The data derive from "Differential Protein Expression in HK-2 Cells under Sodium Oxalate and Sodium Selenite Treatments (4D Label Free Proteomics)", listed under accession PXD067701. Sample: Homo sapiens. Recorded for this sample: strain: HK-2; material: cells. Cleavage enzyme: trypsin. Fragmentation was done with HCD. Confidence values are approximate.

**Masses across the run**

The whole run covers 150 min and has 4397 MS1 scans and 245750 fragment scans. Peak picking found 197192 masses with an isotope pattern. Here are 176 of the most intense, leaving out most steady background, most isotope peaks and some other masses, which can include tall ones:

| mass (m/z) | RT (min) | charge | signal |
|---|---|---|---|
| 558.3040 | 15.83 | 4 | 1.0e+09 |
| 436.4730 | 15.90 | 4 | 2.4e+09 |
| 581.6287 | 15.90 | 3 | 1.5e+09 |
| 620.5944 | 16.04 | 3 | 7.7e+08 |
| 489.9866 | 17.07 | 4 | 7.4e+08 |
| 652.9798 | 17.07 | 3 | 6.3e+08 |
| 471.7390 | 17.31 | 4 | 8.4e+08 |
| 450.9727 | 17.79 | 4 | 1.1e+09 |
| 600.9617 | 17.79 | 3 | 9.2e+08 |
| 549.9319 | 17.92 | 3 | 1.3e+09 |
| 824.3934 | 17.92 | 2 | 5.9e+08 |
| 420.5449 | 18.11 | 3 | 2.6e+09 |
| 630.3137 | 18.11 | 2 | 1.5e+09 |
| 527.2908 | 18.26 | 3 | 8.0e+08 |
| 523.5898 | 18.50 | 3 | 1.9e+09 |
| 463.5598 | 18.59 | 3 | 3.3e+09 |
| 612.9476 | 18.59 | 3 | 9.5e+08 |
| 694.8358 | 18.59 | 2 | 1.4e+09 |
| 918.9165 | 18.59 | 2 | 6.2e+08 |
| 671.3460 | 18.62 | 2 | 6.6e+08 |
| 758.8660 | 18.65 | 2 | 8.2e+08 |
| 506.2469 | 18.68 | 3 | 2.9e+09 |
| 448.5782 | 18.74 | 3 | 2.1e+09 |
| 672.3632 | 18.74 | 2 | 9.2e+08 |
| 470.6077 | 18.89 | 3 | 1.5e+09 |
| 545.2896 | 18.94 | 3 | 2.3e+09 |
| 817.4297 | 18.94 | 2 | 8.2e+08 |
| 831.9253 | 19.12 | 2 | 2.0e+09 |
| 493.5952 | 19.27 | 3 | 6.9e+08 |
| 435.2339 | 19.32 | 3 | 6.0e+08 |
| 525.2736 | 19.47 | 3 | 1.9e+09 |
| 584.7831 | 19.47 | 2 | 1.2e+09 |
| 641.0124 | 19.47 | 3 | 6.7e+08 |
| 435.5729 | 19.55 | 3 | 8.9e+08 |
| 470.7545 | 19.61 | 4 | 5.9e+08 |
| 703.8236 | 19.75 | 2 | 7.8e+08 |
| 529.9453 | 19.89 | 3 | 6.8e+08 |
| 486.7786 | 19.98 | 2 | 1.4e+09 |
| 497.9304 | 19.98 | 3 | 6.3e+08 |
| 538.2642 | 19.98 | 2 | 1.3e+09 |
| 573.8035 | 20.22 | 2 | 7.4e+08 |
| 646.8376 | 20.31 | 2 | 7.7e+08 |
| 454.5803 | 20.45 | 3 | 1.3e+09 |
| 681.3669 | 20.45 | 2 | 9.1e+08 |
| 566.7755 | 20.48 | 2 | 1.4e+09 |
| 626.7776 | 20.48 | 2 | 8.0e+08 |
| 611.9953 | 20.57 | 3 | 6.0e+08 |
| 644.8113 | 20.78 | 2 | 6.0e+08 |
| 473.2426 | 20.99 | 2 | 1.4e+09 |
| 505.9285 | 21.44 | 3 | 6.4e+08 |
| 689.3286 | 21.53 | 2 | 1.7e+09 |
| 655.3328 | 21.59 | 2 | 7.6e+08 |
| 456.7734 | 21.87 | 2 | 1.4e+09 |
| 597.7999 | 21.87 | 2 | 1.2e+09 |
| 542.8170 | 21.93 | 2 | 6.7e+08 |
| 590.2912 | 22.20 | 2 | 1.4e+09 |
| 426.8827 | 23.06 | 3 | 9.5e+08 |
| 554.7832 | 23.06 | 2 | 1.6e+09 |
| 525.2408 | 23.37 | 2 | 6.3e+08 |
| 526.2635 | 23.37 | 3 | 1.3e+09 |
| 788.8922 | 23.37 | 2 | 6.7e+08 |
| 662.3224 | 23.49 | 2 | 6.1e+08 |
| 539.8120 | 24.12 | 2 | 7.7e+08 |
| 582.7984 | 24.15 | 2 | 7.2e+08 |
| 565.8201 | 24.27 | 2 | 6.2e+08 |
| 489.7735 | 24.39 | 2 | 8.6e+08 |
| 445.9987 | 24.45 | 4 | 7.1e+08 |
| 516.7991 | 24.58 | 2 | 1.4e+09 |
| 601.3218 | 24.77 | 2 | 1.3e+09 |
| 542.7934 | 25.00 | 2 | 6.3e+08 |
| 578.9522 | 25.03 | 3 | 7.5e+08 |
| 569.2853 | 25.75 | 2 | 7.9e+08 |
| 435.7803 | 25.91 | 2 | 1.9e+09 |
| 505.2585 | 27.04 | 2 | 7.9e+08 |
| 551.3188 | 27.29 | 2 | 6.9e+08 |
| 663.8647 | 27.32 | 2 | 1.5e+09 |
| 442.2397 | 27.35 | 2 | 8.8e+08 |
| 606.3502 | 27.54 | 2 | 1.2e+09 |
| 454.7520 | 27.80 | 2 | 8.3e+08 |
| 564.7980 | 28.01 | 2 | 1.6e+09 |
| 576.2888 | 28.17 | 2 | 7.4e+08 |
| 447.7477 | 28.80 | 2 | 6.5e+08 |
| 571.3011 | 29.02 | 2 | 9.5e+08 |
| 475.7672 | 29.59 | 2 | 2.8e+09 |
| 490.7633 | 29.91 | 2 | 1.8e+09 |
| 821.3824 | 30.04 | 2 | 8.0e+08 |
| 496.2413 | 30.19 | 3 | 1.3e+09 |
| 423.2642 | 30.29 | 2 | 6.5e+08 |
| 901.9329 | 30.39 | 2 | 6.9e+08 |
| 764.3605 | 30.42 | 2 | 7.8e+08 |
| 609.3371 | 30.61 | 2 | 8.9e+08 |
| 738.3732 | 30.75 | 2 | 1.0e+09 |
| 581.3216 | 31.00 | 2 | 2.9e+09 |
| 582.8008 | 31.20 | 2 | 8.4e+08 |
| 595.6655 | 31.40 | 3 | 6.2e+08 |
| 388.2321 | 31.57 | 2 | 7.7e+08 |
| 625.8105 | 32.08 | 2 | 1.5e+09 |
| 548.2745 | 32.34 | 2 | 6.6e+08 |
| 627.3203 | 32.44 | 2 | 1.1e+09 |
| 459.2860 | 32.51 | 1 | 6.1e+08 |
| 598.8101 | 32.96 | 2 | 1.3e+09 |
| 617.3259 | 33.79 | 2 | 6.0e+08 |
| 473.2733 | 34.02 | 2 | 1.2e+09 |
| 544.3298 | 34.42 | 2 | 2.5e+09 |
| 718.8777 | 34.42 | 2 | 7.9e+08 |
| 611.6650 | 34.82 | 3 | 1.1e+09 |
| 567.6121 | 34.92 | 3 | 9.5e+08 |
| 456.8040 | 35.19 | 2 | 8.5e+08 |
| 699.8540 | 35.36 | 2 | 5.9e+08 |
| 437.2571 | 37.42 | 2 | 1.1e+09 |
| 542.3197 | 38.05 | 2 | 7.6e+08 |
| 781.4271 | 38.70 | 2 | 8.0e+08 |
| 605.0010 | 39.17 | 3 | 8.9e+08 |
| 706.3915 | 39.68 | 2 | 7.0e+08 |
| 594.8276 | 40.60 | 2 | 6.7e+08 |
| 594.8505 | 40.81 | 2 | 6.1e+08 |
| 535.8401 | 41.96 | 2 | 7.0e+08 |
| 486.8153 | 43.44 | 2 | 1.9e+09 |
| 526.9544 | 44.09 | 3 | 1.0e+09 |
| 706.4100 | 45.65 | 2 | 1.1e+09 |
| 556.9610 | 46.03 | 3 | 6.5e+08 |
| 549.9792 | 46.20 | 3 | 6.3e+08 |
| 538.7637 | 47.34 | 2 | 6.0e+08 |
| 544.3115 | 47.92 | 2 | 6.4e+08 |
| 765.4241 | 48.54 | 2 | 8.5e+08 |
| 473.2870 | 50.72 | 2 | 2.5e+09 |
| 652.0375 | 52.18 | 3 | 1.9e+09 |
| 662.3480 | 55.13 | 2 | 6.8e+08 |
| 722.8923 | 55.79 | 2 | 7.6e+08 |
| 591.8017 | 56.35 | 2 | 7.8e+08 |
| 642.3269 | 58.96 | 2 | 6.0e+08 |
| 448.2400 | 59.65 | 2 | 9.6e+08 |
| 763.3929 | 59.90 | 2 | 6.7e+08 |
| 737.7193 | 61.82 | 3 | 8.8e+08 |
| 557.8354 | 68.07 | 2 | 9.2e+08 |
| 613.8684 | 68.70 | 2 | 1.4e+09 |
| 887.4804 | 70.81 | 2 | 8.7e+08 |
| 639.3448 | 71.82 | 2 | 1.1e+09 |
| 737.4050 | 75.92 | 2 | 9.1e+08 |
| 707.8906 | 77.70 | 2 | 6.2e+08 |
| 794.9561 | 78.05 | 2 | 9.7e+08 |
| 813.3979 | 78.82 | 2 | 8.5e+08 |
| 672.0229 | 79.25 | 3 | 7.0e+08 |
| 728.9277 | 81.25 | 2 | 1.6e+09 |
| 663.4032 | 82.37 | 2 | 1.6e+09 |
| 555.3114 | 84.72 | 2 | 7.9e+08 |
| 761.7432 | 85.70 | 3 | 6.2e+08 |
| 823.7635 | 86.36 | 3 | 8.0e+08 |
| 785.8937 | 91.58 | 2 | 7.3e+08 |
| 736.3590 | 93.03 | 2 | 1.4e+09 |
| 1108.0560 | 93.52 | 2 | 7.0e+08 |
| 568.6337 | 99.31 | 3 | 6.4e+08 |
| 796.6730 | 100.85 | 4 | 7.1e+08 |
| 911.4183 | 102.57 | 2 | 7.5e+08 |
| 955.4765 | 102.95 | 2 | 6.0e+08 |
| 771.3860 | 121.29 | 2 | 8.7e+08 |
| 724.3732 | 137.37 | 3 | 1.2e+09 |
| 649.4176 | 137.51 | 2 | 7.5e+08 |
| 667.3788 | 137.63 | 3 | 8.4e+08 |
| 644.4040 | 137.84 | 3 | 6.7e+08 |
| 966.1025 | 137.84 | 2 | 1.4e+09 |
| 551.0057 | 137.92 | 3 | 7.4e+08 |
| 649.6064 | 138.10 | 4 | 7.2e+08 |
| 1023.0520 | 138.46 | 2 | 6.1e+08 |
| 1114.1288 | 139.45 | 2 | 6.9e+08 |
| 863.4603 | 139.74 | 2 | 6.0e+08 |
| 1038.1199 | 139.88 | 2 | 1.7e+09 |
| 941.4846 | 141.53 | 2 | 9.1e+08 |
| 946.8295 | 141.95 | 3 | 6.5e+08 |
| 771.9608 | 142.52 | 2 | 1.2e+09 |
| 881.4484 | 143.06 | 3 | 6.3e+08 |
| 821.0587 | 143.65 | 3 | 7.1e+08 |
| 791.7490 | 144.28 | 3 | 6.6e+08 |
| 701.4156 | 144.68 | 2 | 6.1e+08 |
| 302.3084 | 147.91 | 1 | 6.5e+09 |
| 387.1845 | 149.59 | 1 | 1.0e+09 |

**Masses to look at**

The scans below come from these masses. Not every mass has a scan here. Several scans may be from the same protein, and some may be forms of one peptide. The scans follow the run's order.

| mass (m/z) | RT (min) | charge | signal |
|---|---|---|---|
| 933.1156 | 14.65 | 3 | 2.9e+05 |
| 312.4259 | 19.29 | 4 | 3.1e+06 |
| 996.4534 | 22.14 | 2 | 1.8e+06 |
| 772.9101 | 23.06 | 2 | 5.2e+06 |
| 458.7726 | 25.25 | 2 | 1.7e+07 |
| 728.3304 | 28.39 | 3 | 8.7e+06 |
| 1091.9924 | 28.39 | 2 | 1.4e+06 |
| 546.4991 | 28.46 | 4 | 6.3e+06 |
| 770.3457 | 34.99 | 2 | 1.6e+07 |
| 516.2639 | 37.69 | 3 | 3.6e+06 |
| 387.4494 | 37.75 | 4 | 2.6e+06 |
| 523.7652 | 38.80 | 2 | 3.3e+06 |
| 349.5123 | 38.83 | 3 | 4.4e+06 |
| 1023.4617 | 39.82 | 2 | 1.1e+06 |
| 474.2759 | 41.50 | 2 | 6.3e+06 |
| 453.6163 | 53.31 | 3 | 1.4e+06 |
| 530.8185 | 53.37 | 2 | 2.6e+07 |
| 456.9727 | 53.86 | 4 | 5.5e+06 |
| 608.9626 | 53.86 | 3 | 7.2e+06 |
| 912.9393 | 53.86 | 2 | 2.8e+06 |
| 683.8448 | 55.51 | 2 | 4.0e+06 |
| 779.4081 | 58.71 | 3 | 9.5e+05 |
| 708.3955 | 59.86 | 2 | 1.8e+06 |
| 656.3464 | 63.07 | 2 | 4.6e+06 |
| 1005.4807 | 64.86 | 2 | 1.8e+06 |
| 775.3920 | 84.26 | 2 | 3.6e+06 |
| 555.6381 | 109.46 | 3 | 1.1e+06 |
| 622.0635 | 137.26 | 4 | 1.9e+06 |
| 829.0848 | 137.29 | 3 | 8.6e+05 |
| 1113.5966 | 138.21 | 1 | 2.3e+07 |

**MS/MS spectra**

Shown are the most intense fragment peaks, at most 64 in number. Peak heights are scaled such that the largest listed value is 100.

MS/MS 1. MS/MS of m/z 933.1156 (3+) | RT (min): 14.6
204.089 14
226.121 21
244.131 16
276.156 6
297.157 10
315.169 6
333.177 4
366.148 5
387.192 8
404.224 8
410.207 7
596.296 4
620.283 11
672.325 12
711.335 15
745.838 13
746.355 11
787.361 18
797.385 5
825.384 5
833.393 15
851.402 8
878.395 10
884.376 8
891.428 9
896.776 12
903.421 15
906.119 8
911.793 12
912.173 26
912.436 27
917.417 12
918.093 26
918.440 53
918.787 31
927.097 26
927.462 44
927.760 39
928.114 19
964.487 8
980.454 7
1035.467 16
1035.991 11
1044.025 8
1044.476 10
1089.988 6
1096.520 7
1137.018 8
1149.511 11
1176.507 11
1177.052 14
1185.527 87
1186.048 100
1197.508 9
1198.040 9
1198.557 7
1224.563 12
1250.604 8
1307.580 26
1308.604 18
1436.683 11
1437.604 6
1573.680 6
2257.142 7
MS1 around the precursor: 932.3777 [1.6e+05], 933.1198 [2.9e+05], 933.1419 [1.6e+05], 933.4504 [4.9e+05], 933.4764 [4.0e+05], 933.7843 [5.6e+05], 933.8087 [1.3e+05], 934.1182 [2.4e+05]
Ions assigned: [(276.156, "y2"), (620.283, "y5"), (1250.604, "y12"), (1573.680, "y15"), (787.361, "y15^2"), (851.402, "y16^2"), (1137.018, "y22^2"), (1185.527, "y23^2"), (833.393, "y24^3"), (596.296, "b6"), (711.335, "b7"), (1224.563, "b12"), (745.838, "b14^2"), (917.417, "b18^2"), (387.192, "y3-NH3"), (1035.467, "y20-NH3^2"), (1177.052, "y23-NH3^2"), (410.207, "b4-H2O"), (878.395, "b9-H2O"), (672.325, "b13-H2O^2"), (927.097, "p-H2O^3")]
Top candidate: [+42.0106]-AADKPADQGAEKHEGTGQSSGITDQEK
Confidence: very likely
Protein: CCR4-NOT transcription complex subunit 10 (CNOT10, Q9H9A5)

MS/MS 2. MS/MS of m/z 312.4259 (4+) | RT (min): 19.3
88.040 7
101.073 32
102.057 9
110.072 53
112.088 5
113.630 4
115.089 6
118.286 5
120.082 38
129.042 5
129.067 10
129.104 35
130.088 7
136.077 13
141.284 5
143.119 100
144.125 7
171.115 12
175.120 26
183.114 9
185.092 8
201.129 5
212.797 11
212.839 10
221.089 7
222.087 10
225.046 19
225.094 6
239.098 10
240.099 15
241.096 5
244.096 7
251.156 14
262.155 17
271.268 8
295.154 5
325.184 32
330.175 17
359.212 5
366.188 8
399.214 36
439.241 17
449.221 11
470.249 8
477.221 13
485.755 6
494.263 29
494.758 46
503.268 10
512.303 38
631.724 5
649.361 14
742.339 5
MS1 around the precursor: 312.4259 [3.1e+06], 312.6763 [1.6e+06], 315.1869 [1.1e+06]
Ions assigned: [(175.120, "y1"), (262.155, "y2"), (399.214, "y3"), (512.303, "y4"), (649.361, "y5"), (325.184, "y5^2"), (439.241, "y7^2"), (503.268, "y8^2"), (129.067, "b2"), (494.263, "y8-H2O^2"), (494.758, "y8-NH3^2"), (101.073, "a2"), (143.119, "internal-GL-CO"), (171.115, "internal-GL"), (244.096, "internal-QD"), (88.040, "imm D"), (110.072, "imm H"), (112.088, "imm R-NH3"), (144.125, "internal-GL-CO+i")]
Top candidate: AGLQDLHIHSR
Confidence: near certain
Protein: Adhesion G-protein coupled receptor G1 (ADGRG1, Q9Y653)

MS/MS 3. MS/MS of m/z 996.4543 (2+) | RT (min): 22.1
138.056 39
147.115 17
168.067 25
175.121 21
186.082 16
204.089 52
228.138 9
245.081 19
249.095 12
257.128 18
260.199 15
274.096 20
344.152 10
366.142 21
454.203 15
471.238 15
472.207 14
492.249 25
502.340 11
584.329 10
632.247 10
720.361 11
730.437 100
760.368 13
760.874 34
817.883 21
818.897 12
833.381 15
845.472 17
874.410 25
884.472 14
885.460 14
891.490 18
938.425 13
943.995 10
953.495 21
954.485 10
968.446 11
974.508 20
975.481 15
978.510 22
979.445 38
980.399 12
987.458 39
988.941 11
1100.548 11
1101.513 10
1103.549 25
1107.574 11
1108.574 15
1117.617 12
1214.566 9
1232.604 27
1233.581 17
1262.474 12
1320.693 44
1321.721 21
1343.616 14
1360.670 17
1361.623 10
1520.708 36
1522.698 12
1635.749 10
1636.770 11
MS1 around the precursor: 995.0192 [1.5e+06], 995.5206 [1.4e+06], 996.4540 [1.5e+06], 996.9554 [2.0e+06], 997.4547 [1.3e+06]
Ions assigned: [(147.115, "y1"), (260.199, "y2"), (502.340, "y4"), (730.437, "y6"), (845.472, "y7"), (974.508, "y8"), (1103.549, "y9"), (1232.604, "y10"), (1360.670, "y11"), (1520.708, "y12"), (817.883, "y13^2"), (874.410, "y14^2"), (245.081, "b2"), (472.207, "b4"), (632.247, "b5"), (1262.474, "b10"), (1214.566, "y10-H2O"), (1343.616, "y11-NH3"), (454.203, "b4-H2O"), (987.458, "p-H2O^2"), (584.329, "internal-PMNKL")]
Top candidate: EDLNC[+57.0215]QEEEDPMNKLK
Confidence: near certain
Protein: Eukaryotic translation initiation factor 3 subunit G (EIF3G, O75821)

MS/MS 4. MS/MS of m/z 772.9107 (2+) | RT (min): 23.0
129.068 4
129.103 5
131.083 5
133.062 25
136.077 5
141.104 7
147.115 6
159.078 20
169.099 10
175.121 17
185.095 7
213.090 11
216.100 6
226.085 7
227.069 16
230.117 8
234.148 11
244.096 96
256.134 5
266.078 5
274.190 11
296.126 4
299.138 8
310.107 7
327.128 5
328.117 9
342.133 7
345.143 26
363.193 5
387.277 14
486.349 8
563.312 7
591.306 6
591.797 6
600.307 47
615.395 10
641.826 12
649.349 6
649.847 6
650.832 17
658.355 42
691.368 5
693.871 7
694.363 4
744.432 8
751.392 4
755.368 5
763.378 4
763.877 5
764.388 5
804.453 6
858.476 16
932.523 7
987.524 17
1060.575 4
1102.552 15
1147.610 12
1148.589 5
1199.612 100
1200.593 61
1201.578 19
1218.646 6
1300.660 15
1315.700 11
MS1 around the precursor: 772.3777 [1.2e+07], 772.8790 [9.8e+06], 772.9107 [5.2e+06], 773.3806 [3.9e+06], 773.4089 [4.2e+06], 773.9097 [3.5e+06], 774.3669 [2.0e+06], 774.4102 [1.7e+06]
Ions assigned: [(147.115, "y1"), (234.148, "y2"), (363.193, "y3"), (563.312, "y5"), (691.368, "y6"), (804.453, "y7"), (932.523, "y8"), (1060.575, "y9"), (1147.610, "y10"), (1218.646, "y11"), (1315.700, "y12"), (658.355, "y12^2"), (693.871, "y13^2"), (159.078, "b2"), (230.117, "b3"), (129.103, "y1-H2O"), (649.349, "y12-H2O^2"), (649.847, "y12-NH3^2"), (131.083, "a2"), (764.388, "p-NH3^2")]
Top candidate: SAAPASQQLQSLESK
Confidence: near certain
Protein: Adhesion G-protein coupled receptor G1 (ADGRG1, Q9Y653)

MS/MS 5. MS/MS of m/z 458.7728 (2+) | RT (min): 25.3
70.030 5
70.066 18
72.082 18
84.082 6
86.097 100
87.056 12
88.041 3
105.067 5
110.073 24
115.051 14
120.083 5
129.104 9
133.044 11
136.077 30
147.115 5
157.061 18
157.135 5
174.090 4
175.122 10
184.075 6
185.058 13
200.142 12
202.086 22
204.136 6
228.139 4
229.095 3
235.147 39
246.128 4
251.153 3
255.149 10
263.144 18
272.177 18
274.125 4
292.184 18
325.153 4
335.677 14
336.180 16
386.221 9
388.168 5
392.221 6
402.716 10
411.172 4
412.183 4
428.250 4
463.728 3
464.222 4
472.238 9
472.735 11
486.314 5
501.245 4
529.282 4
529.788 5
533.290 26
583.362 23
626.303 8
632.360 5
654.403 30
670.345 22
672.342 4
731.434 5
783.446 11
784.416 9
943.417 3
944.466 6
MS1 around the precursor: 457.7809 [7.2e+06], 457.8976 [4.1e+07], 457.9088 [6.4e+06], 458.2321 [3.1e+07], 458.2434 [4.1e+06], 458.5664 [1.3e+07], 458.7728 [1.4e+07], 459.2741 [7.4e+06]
Ions assigned: [(175.122, "y1"), (272.177, "y2"), (486.314, "y4"), (583.362, "y5"), (292.184, "y5^2"), (654.403, "y6"), (263.144, "b2"), (255.149, "y2-NH3"), (235.147, "a2"), (70.066, "imm P"), (72.082, "imm V"), (86.097, "imm L/I"), (136.077, "imm Y")]
Top candidate: YVAPTIPR
Confidence: very likely
Protein: Protein phosphatase 1 regulatory subunit 12A (PPP1R12A, O14974)

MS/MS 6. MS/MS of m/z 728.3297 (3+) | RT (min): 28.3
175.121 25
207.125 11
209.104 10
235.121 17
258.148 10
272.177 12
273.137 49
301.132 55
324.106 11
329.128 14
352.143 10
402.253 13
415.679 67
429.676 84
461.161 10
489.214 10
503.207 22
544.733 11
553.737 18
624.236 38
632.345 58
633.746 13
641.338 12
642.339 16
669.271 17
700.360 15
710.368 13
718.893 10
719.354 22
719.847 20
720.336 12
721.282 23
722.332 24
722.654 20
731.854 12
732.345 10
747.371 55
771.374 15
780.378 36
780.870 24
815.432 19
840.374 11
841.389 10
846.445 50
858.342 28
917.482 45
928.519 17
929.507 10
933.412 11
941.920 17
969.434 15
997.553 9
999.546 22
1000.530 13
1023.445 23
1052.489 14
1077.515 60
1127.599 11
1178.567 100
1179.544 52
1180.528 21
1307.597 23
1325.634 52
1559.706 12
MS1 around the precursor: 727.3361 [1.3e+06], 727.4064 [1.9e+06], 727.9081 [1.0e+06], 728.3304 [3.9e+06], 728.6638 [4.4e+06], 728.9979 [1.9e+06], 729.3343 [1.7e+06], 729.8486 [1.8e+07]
Ions assigned: [(175.121, "y1"), (402.253, "y3"), (632.345, "y5"), (747.371, "y6"), (846.445, "y7"), (917.482, "y8"), (1077.515, "y9"), (1178.567, "y10"), (1325.634, "y11"), (731.854, "y12^2"), (780.378, "y13^2"), (941.920, "y15^2"), (1023.445, "y16^2"), (301.132, "b2"), (461.161, "b3"), (624.236, "b4"), (721.282, "b5"), (858.342, "b6"), (429.676, "b6^2"), (503.207, "b7^2"), (553.737, "b8^2"), (633.746, "b9^2"), (669.271, "b10^2"), (1307.597, "y11-H2O"), (771.374, "y13-H2O^2"), (933.412, "y15-NH3^2"), (352.143, "b5-H2O^2"), (544.733, "b8-H2O^2"), (273.137, "a2"), (722.332, "p-H2O^3"), (722.654, "p-NH3^3"), (207.125, "internal-PH-CO"), (235.121, "internal-PH"), (324.106, "internal-YC[+57.0215]")]
Top candidate: HYC[+57.0215]YPHFTC[+57.0215]AVDTENIR
Confidence: near certain
Protein: Guanine nucleotide-binding protein G(s) subunit alpha isoforms short (GNAS, P63092) (or a close relative)

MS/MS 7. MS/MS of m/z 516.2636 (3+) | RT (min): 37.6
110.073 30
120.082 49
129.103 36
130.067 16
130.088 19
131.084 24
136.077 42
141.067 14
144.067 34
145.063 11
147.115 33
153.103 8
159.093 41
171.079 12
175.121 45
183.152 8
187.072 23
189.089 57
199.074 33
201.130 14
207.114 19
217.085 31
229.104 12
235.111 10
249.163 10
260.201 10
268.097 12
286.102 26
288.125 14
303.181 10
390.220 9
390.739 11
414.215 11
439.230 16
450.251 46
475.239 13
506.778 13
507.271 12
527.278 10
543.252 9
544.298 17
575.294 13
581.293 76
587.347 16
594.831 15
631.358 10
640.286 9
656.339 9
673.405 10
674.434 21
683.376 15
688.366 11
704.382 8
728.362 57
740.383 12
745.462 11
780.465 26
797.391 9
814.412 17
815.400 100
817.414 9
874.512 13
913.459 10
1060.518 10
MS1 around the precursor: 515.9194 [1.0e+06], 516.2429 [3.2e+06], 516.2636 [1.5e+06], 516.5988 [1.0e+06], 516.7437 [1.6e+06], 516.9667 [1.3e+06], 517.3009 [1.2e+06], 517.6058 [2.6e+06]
Ions assigned: [(147.115, "y1"), (390.220, "y3"), (527.278, "y4"), (740.383, "y7"), (439.230, "y8^2"), (544.298, "y10^2"), (594.831, "y11^2"), (475.239, "b9^2"), (129.103, "y1-H2O"), (130.088, "y1-NH3"), (581.293, "y5-NH3"), (145.063, "a2"), (110.073, "imm H"), (159.093, "imm W")]
Top candidate: DGWTPLHAAAHWGK
Confidence: near certain
Protein: Protein phosphatase 1 regulatory subunit 12A (PPP1R12A, O14974)

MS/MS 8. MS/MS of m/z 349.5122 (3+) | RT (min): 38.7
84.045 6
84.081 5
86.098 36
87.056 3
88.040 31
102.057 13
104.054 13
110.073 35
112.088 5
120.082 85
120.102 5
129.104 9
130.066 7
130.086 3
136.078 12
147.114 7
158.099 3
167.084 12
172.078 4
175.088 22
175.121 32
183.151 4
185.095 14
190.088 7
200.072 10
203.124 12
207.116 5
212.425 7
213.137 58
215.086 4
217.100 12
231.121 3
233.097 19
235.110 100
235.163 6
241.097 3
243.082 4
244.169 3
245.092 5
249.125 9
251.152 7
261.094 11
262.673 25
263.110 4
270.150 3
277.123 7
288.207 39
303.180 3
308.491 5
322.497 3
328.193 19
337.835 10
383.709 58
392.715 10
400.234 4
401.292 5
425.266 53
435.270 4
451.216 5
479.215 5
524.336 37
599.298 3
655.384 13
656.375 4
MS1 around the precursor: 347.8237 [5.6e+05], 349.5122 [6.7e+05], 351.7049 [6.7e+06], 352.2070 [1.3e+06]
Ions assigned: [(175.121, "y1"), (288.207, "y2"), (425.266, "y3"), (213.137, "y3^2"), (524.336, "y4"), (262.673, "y4^2"), (655.384, "y5"), (328.193, "y5^2"), (392.715, "y6^2"), (383.709, "y6-H2O^2"), (245.092, "b2-H2O"), (88.040, "a1"), (235.110, "a2"), (203.124, "internal-MV-CO"), (231.121, "internal-MV"), (233.097, "internal-EM-CO"), (243.082, "internal-EM-H2O"), (249.125, "internal-FE-CO"), (251.152, "internal-HL"), (261.094, "internal-EM"), (277.123, "internal-FE"), (84.045, "imm E-H2O"), (86.098, "imm L/I"), (102.057, "imm E"), (104.054, "imm M"), (110.073, "imm H"), (112.088, "imm R-NH3"), (120.082, "imm F")]
Top candidate: DFEMVHLR
Confidence: near certain
Protein: Rab3 GTPase-activating protein catalytic subunit (RAB3GAP1, Q15042)

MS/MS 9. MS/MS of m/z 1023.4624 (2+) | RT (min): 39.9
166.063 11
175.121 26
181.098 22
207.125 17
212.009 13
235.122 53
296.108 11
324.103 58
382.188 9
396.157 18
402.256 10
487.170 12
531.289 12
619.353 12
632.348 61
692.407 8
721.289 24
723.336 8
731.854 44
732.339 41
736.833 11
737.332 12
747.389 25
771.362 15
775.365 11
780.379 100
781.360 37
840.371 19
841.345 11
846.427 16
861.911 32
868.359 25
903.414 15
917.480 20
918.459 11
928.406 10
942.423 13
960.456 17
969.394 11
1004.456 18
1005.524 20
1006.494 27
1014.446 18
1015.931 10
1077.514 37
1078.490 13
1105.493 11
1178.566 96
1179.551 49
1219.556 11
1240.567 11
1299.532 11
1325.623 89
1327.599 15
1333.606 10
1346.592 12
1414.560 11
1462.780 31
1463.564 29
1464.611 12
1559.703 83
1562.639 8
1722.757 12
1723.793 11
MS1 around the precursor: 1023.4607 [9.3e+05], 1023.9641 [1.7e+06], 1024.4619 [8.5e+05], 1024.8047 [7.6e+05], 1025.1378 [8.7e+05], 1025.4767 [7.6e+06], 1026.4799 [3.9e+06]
Compared with scan 6, the neutral mass is about 137.06 Da lighter. Recurring here: that scan's y5, y7, y8, y9, y10, y11, y12^2 and y13^2. Moved by the same mass: scan 6's b3 to 324.103 (b2 here), b4 to 487.170 (b3 here), b6 to 721.289 (b5 here).
Ions assigned: [(175.121, "y1"), (402.256, "y3"), (531.289, "y4"), (632.348, "y5"), (846.427, "y7"), (917.480, "y8"), (1077.514, "y9"), (1178.566, "y10"), (1325.623, "y11"), (731.854, "y12^2"), (1559.703, "y13"), (780.379, "y13^2"), (1722.757, "y14"), (861.911, "y14^2"), (324.103, "b2"), (487.170, "b3"), (721.289, "b5"), (868.359, "b6"), (969.394, "b7"), (1299.532, "b10"), (1414.560, "b11"), (723.336, "y12-NH3^2"), (771.362, "y13-H2O^2"), (296.108, "a2"), (1014.446, "p-H2O^2"), (207.125, "internal-PH-CO"), (235.122, "internal-PH")]
Top candidate: YC[+57.0215]YPHFTC[+57.0215]AVDTENIR
Confidence: near certain
Protein: Guanine nucleotide-binding protein G(s) subunit alpha isoforms short (GNAS, P63092) (or a close relative)

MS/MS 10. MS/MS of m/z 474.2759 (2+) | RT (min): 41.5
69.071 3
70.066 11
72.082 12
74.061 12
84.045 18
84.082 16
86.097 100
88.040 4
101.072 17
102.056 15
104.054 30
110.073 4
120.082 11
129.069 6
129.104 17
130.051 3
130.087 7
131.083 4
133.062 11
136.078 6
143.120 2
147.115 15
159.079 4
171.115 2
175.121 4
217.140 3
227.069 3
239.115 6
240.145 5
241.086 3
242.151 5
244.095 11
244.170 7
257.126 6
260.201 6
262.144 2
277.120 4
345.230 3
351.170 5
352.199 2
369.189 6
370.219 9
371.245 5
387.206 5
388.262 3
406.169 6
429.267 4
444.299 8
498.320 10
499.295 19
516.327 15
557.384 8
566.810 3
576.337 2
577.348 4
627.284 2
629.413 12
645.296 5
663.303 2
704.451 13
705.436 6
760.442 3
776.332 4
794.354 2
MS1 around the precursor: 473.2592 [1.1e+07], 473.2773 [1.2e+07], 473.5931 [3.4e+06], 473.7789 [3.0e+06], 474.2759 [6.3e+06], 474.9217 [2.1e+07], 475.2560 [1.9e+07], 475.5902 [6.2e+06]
Ions assigned: [(175.121, "y1"), (345.230, "y3"), (444.299, "y4"), (557.384, "y5"), (704.451, "y6"), (244.095, "b2"), (227.069, "b2-NH3"), (88.040, "a1"), (72.082, "imm V"), (84.045, "imm Q-NH3"), (86.097, "imm L/I"), (101.072, "imm Q"), (120.082, "imm F")]
Top candidate: DQFLVVAR
Confidence: likely
Protein: Metastasis-associated protein MTA2 (MTA2, O94776) (or a close relative), if the peptide is right

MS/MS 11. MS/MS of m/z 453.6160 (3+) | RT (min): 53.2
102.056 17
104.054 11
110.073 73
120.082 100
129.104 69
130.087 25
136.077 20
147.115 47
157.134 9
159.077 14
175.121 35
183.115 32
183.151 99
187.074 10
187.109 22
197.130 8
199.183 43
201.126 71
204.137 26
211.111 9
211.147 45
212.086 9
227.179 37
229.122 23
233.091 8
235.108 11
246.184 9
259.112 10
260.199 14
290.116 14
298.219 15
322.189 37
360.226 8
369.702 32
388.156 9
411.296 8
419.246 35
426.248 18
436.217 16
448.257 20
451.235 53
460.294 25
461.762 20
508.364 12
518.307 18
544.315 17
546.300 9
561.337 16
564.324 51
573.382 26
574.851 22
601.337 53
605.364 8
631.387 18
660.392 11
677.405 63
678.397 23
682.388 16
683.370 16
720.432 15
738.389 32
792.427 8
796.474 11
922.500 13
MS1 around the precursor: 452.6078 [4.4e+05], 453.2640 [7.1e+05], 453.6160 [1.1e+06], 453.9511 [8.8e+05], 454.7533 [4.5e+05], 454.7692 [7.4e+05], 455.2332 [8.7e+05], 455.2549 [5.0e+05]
Ions assigned: [(147.115, "y1"), (204.137, "y2"), (360.226, "y4"), (544.315, "y6"), (601.337, "y7"), (738.389, "y8"), (369.702, "y8^2"), (426.248, "y9^2"), (922.500, "y10"), (461.762, "y10^2"), (518.307, "y11^2"), (574.851, "y12^2"), (631.387, "y13^2"), (211.147, "b2"), (508.364, "b5"), (129.104, "y1-H2O"), (130.087, "y1-NH3"), (187.109, "y2-NH3"), (183.151, "a2"), (322.189, "internal-ALH"), (110.073, "imm H")]
Top candidate: PLLLALHGPSGVGK
Confidence: near certain
Protein: Torsin-4A (TOR4A, Q9NXH8)

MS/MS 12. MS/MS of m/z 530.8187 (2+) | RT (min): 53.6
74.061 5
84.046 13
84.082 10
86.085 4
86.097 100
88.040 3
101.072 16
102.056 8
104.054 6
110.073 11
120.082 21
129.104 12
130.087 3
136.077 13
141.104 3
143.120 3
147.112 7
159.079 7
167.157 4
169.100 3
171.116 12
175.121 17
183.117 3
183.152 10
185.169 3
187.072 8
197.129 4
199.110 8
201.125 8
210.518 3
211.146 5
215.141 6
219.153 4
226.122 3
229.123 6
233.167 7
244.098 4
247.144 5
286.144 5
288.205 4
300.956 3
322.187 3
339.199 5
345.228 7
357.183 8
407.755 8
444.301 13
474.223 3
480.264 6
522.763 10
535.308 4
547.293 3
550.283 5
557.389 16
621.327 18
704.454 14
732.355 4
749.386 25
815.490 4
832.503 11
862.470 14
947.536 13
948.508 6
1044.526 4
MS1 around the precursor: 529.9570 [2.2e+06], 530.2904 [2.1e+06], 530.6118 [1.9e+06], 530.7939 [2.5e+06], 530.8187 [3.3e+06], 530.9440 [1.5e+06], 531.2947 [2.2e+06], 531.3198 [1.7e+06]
Ions assigned: [(175.121, "y1"), (345.228, "y3"), (444.301, "y4"), (557.389, "y5"), (704.454, "y6"), (832.503, "y7"), (947.536, "y8"), (229.123, "b2"), (357.183, "b3"), (815.490, "y7-NH3"), (201.125, "a2"), (84.046, "imm Q-NH3"), (86.097, "imm L/I"), (88.040, "imm D"), (101.072, "imm Q"), (120.082, "imm F")]
Top candidate: IDQFLVVAR
Confidence: near certain
Protein: Metastasis-associated protein MTA2 (MTA2, O94776) (or a close relative)

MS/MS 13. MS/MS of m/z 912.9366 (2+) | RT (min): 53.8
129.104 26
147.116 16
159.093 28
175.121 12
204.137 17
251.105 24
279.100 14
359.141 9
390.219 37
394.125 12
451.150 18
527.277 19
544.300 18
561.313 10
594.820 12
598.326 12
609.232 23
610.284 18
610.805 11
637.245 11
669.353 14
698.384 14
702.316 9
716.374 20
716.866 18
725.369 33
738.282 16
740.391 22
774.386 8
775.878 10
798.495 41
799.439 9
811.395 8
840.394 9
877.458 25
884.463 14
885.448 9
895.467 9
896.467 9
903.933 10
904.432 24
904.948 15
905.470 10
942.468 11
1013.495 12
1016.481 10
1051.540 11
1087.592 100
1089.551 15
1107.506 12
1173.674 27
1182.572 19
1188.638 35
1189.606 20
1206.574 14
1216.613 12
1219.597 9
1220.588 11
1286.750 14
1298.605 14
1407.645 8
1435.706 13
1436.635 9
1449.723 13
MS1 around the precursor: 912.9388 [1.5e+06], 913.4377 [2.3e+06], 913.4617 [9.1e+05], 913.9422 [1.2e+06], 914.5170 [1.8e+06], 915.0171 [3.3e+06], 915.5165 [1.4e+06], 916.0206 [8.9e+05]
Relative to scan 7, this peptide measures about 278.09 Da heavier. Shared peaks include that scan's y1, y3, y4, y7, y10^2 and y11^2.
Ions assigned: [(147.116, "y1"), (204.137, "y2"), (390.219, "y3"), (527.277, "y4"), (669.353, "y6"), (740.391, "y7"), (877.458, "y8"), (1087.592, "y10"), (544.300, "y10^2"), (1188.638, "y11"), (594.820, "y11^2"), (716.374, "y13^2"), (279.100, "b2"), (394.125, "b3"), (451.150, "b4"), (738.282, "b6"), (1298.605, "b12"), (129.104, "y1-H2O"), (251.105, "a2"), (903.933, "p-H2O^2"), (904.432, "p-NH3^2"), (359.141, "internal-DGW"), (159.093, "imm W")]
Top candidate: DYDGWTPLHAAAHWGK
Confidence: near certain
Protein: Protein phosphatase 1 regulatory subunit 12A (PPP1R12A, O14974)

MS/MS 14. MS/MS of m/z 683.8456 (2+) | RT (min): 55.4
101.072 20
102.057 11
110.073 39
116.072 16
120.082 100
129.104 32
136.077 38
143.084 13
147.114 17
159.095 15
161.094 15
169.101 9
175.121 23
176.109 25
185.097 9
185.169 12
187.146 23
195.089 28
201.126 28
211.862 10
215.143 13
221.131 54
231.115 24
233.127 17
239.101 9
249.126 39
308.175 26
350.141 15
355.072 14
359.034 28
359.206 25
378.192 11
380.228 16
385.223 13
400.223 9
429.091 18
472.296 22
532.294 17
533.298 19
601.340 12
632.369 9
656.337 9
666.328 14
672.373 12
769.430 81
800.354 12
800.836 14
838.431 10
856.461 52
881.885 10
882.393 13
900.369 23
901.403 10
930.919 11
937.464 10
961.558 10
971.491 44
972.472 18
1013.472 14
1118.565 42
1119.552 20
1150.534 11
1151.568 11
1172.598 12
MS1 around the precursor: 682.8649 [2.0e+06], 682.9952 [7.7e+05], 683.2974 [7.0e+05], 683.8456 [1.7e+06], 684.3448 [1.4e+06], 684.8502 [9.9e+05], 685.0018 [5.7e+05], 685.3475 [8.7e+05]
Ions assigned: [(175.121, "y1"), (359.206, "y3"), (472.296, "y4"), (601.340, "y5"), (672.373, "y6"), (769.430, "y7"), (385.223, "y7^2"), (856.461, "y8"), (971.491, "y9"), (1118.565, "y10"), (249.126, "b2"), (231.115, "b2-H2O"), (378.192, "b3-H2O"), (221.131, "a2"), (350.141, "internal-FDS"), (102.057, "imm E"), (120.082, "imm F")]
Top candidate: FTFDSPAELPSR
Confidence: near certain
Protein: Torsin-4A (TOR4A, Q9NXH8)

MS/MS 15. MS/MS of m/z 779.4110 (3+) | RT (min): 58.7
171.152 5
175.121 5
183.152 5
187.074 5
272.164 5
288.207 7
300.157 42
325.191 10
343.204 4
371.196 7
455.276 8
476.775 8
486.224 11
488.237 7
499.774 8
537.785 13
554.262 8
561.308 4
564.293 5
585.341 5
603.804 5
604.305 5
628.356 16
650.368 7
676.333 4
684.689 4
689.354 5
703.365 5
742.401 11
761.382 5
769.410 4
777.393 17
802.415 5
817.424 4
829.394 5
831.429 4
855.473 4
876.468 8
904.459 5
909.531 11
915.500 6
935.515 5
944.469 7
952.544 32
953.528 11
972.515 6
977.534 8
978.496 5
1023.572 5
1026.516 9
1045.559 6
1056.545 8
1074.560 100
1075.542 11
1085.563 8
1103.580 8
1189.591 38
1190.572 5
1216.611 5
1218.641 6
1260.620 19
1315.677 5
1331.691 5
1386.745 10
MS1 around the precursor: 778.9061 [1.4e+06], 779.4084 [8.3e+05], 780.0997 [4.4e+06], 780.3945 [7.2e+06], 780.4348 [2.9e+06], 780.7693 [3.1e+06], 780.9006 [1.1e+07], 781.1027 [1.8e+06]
Ions assigned: [(175.121, "y1"), (689.354, "y7"), (817.424, "y9"), (904.459, "y10"), (1056.545, "y20^2"), (944.469, "b8"), (554.262, "b9^2"), (603.804, "b10^2"), (742.401, "y8-H2O"), (604.305, "b10^2+i")]
Top candidate: SHHFHNAIYVLLSGAGGAEVTR
Confidence: very likely
Protein: Torsin-4A (TOR4A, Q9NXH8)

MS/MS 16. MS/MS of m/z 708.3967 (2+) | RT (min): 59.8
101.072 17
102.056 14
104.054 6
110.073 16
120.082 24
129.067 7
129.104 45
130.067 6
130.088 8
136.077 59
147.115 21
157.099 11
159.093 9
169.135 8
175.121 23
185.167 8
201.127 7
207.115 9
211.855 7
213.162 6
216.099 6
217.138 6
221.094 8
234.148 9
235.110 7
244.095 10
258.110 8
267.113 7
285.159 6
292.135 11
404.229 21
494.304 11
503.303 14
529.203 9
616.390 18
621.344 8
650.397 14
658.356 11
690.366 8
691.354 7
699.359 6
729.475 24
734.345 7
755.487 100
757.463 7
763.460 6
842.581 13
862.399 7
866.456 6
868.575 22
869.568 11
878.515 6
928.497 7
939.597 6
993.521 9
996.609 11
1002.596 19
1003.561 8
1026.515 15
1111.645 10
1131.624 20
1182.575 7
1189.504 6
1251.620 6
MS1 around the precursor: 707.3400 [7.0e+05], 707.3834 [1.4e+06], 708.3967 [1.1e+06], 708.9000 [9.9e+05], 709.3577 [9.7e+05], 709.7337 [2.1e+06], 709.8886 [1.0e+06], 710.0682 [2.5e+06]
Ions assigned: [(175.121, "y1"), (404.229, "y3"), (503.303, "y4"), (616.390, "y5"), (729.475, "y6"), (1002.596, "y8"), (1131.624, "y9"), (157.099, "b2"), (285.159, "b3"), (621.344, "y10-H2O^2"), (129.104, "a2"), (101.072, "imm Q"), (102.056, "imm E")]
Top candidate: GVQEC[+57.0215]ILLVTQR
Confidence: near certain
Protein: Rho guanine nucleotide exchange factor 2 (ARHGEF2, Q92974) (or a close relative)

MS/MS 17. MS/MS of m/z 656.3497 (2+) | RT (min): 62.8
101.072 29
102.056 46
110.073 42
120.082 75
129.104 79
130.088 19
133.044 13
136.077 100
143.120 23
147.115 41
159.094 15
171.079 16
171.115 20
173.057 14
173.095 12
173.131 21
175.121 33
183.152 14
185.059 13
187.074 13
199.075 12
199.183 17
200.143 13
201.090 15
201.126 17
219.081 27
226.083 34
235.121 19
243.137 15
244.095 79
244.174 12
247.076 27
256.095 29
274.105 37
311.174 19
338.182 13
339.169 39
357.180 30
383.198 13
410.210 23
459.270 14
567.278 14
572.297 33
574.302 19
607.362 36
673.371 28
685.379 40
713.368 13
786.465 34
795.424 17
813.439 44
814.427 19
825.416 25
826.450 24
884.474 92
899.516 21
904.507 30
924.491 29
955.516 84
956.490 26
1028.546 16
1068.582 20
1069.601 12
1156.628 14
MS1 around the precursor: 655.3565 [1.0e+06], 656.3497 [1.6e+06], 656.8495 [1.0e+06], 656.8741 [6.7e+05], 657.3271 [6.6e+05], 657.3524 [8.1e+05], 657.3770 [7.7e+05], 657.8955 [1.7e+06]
Ions assigned: [(175.121, "y1"), (338.182, "y2"), (572.297, "y4"), (685.379, "y5"), (813.439, "y6"), (884.474, "y7"), (955.516, "y8"), (1068.582, "y9"), (244.095, "b2"), (357.180, "b3"), (795.424, "y6-H2O"), (226.083, "b2-H2O"), (339.169, "b3-H2O"), (410.210, "b4-H2O"), (956.490, "b9-H2O"), (102.056, "a1"), (173.131, "internal-LS-CO"), (201.126, "internal-LS"), (101.072, "imm Q"), (120.082, "imm F"), (136.077, "imm Y")]
Top candidate: ENLAAQLSFYR
Confidence: near certain
Protein: Torsin-4A (TOR4A, Q9NXH8)

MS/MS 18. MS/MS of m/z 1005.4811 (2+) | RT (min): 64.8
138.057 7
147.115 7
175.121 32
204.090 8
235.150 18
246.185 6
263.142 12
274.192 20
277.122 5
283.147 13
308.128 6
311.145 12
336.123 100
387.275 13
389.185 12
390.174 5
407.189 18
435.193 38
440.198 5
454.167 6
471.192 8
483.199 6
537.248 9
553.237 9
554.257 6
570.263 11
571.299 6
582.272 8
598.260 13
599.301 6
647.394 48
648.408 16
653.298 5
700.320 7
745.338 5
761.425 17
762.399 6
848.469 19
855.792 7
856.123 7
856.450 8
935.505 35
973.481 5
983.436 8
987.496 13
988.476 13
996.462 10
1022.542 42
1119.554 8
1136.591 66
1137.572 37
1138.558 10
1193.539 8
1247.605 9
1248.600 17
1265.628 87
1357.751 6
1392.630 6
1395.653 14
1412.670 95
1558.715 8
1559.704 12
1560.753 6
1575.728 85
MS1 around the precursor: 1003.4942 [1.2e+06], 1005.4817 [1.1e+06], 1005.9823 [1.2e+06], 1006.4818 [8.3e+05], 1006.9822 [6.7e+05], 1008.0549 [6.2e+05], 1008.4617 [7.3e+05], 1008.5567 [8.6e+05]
Ions assigned: [(175.121, "y1"), (274.192, "y2"), (387.275, "y3"), (647.394, "y5"), (761.425, "y6"), (848.469, "y7"), (935.505, "y8"), (1022.542, "y9"), (1136.591, "y10"), (1265.628, "y11"), (1412.670, "y12"), (1575.728, "y13"), (336.123, "b3"), (435.193, "b4"), (598.260, "b5"), (745.338, "b6"), (1119.554, "y10-NH3"), (1247.605, "y11-H2O"), (1248.600, "y11-NH3"), (1395.653, "y12-NH3"), (1558.715, "y13-NH3"), (308.128, "a3"), (570.263, "a5"), (996.462, "p-H2O^2"), (263.142, "internal-YV"), (277.122, "internal-FE"), (283.147, "internal-YF-CO"), (311.145, "internal-YF")]
Top candidate: GDYVYFENSSSNPYLVR
Confidence: near certain
Protein: Metastasis-associated protein MTA2 (MTA2, O94776)

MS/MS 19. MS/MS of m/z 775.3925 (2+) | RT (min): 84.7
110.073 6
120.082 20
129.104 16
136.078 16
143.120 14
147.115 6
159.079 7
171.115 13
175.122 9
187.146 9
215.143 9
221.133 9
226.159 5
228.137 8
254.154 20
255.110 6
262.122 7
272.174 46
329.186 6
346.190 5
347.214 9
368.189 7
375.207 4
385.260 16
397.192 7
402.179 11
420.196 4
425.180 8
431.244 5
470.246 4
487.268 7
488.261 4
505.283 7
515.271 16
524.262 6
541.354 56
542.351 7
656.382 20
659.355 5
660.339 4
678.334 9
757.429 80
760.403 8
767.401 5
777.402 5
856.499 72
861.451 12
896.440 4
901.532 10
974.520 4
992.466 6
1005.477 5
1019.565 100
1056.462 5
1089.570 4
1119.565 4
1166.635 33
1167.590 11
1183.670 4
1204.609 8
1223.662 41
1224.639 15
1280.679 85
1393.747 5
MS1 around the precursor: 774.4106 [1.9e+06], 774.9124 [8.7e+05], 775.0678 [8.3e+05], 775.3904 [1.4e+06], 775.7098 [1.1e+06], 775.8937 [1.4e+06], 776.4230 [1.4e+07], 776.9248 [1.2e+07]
Ions assigned: [(175.122, "y1"), (346.190, "y3"), (659.355, "y6"), (760.403, "y7"), (861.451, "y8"), (1089.570, "y10"), (215.143, "b2"), (1204.609, "b11"), (187.146, "a2")]
Top candidate: LTMDDLTTALEGNR
Confidence: very likely
Protein: Branched-chain-amino-acid aminotransferase, cytosolic (BCAT1, P54687)

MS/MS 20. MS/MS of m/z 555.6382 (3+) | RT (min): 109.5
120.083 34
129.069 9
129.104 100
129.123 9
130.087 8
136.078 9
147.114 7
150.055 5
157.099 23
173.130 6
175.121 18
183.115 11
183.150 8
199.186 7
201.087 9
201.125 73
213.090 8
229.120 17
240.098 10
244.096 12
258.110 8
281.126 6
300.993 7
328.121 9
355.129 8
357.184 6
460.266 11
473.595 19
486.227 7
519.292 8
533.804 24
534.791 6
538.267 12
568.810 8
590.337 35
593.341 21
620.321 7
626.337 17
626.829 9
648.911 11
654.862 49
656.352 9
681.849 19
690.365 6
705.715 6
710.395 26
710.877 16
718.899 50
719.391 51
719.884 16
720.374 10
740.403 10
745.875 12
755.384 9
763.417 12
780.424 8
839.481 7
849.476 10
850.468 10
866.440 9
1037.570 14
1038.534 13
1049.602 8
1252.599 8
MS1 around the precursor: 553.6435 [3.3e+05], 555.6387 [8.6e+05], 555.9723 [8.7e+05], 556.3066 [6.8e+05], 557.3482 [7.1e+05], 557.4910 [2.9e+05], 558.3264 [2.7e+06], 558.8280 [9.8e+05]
Ions assigned: [(175.121, "y1"), (519.292, "y5"), (763.417, "y7"), (460.266, "y8^2"), (533.804, "y9^2"), (590.337, "y10^2"), (654.862, "y11^2"), (718.899, "y12^2"), (229.120, "b2"), (357.184, "b3"), (486.227, "b4"), (745.875, "b13^2"), (201.125, "a2"), (120.083, "imm F")]
Top candidate: DLQELFRPFGSISR
Confidence: near certain
Protein: Eukaryotic translation initiation factor 3 subunit G (EIF3G, O75821)

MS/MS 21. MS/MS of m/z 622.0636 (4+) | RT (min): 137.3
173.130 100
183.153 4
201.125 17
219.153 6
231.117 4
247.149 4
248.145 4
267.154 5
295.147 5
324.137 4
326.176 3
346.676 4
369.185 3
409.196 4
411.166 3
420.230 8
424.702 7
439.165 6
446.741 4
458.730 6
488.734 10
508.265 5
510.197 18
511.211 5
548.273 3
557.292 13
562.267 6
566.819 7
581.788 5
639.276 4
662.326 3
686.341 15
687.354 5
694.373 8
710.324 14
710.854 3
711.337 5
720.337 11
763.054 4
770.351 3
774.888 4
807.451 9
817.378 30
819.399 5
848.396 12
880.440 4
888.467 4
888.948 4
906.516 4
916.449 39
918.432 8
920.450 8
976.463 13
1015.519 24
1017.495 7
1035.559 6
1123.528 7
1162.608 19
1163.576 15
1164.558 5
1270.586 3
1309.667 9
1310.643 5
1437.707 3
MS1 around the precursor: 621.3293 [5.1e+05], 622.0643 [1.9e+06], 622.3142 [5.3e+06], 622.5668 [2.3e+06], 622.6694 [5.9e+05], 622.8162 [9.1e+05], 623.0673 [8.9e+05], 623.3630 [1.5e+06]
Ions assigned: [(420.230, "y3"), (557.292, "y4"), (686.341, "y5"), (817.378, "y6"), (409.196, "y6^2"), (916.449, "y7"), (458.730, "y7^2"), (1015.519, "y8"), (508.265, "y8^2"), (1162.608, "y9"), (581.788, "y9^2"), (1309.667, "y10"), (1437.707, "y11"), (888.467, "y14^2"), (201.125, "b2"), (639.276, "b6"), (710.324, "b7"), (920.450, "b9"), (662.326, "b12^2"), (710.854, "y11-NH3^2"), (774.888, "y12-NH3^2"), (369.185, "b4-H2O"), (173.130, "a2"), (219.153, "internal-FV-CO"), (231.117, "internal-VM"), (247.149, "internal-FV"), (267.154, "internal-FF-CO"), (295.147, "internal-FF"), (439.165, "internal-DADH")]
Top candidate: SLDADHAPLQQFFVVMEHC[+57.0215]LK
Confidence: near certain
Protein: RUN and FYVE domain-containing protein 1 (RUFY1, Q96T51)

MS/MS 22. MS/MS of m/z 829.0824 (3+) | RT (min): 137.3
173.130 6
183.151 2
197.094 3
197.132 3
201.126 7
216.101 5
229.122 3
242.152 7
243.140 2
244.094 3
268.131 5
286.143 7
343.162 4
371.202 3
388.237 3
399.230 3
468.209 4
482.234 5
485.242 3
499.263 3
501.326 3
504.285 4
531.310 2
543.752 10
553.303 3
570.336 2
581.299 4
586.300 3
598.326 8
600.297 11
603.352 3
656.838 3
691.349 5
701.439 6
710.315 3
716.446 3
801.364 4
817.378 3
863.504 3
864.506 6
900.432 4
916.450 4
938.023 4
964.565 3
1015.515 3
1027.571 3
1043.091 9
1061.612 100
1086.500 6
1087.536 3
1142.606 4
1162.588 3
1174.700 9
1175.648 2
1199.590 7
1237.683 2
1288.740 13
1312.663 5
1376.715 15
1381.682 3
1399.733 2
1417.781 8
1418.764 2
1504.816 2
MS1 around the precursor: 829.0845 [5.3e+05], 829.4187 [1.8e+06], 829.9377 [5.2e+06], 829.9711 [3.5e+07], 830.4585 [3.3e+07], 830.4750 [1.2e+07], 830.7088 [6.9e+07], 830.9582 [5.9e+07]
The same neutral mass as scan 21, in a different charge state and at about the same time. Recurring here: scan 21's b2, b7, y6, y7, y8 and y9.
Ions assigned: [(817.378, "y6"), (916.450, "y7"), (1015.515, "y8"), (1162.588, "y9"), (1199.590, "y20^2"), (201.126, "b2"), (710.315, "b7"), (499.263, "y8-H2O^2"), (173.130, "a2")]
Top candidate: SLDADHAPLQQFFVVMEHC[+57.0215]LK
Confidence: very likely
Protein: RUN and FYVE domain-containing protein 1 (RUFY1, Q96T51)
Likely interfering peptide: AAVENLPTFLVELSR/2 at m/z 829.97, with b3 242.152, b5 485.242, y4 504.285, b6 598.326, y5 603.352, y7 863.504, y9 1061.612, y10 1174.700, y11 1288.740, y12 1417.781

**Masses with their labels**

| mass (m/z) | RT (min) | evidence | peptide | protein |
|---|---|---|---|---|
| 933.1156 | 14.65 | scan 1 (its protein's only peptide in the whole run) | [+42.0106]-AADKPADQGAEKHEGTGQSSGITDQEK | CNOT10 (rests on one peptide) |
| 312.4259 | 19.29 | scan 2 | AGLQDLHIHSR | ADGRG1 |
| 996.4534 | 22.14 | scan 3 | EDLNC[+57.0215]QEEEDPMNKLK | EIF3G |
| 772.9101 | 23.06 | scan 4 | SAAPASQQLQSLESK | ADGRG1 |
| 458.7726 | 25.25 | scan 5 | YVAPTIPR | PPP1R12A |
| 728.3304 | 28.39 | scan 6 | HYC[+57.0215]YPHFTC[+57.0215]AVDTENIR | GNAS (or a close relative) |
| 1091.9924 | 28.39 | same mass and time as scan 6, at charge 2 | HYC[+57.0215]YPHFTC[+57.0215]AVDTENIR | GNAS (or a close relative) |
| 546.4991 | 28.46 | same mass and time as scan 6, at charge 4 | HYC[+57.0215]YPHFTC[+57.0215]AVDTENIR | GNAS (or a close relative) |
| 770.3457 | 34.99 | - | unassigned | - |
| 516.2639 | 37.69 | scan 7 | DGWTPLHAAAHWGK | PPP1R12A |
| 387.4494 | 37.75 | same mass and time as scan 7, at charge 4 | DGWTPLHAAAHWGK | PPP1R12A |
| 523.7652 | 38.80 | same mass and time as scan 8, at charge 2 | DFEMVHLR | RAB3GAP1 |
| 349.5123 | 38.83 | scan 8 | DFEMVHLR | RAB3GAP1 |
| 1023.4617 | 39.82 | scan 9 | YC[+57.0215]YPHFTC[+57.0215]AVDTENIR | GNAS (or a close relative) |
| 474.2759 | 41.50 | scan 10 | DQFLVVAR (uncertain) | MTA2 (or a close relative), if the peptide is right |
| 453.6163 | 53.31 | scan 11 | PLLLALHGPSGVGK | TOR4A |
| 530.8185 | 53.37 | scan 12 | IDQFLVVAR | MTA2 (or a close relative) |
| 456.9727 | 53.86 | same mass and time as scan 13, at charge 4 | DYDGWTPLHAAAHWGK | PPP1R12A |
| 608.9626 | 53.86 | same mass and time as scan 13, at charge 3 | DYDGWTPLHAAAHWGK | PPP1R12A |
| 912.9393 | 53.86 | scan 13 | DYDGWTPLHAAAHWGK | PPP1R12A |
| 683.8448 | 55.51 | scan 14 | FTFDSPAELPSR | TOR4A |
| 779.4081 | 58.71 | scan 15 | SHHFHNAIYVLLSGAGGAEVTR | TOR4A |
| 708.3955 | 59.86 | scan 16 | GVQEC[+57.0215]ILLVTQR | ARHGEF2 (or a close relative) |
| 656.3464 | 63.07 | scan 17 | ENLAAQLSFYR | TOR4A |
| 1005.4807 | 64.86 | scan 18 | GDYVYFENSSSNPYLVR | MTA2 |
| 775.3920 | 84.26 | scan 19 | LTMDDLTTALEGNR | BCAT1 |
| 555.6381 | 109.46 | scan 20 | DLQELFRPFGSISR | EIF3G |
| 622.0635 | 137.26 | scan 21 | SLDADHAPLQQFFVVMEHC[+57.0215]LK | RUFY1 |
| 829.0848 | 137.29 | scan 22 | SLDADHAPLQQFFVVMEHC[+57.0215]LK | RUFY1 |
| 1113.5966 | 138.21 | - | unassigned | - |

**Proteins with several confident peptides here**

- Scans 2 and 4: 2 peptides of Adhesion G-protein coupled receptor G1 (ADGRG1, Q9Y653). These scans cover residues 201-215 and 244-254 of its 693 residues.
- Scans 3 and 20: 2 peptides of Eukaryotic translation initiation factor 3 subunit G (EIF3G, O75821). These scans cover residues 135-150 and 254-267 of its 320 residues.
- Scans 5, 7 and 13: 3 peptides of Protein phosphatase 1 regulatory subunit 12A (PPP1R12A, O14974). These scans cover residues 229-244 and 496-503 of its 1030 residues.
- Scans 6 and 9: 2 peptides of Guanine nucleotide-binding protein G(s) subunit alpha isoforms short (GNAS, P63092). These scans cover residues 357-373 of its 394 residues. Each could also come from a close relative.
- Scans 11, 14, 15 and 17: 4 peptides of Torsin-4A (TOR4A, Q9NXH8). These scans cover residues 77-88, 187-200, 288-309 and 392-402 of its 423 residues.
- Scans 12 and 18: 2 peptides of Metastasis-associated protein MTA2 (MTA2, O94776). These scans cover residues 9-25 and 190-198 of its 668 residues. 1 of the peptides could also come from a close relative. Scan 10 may belong here too.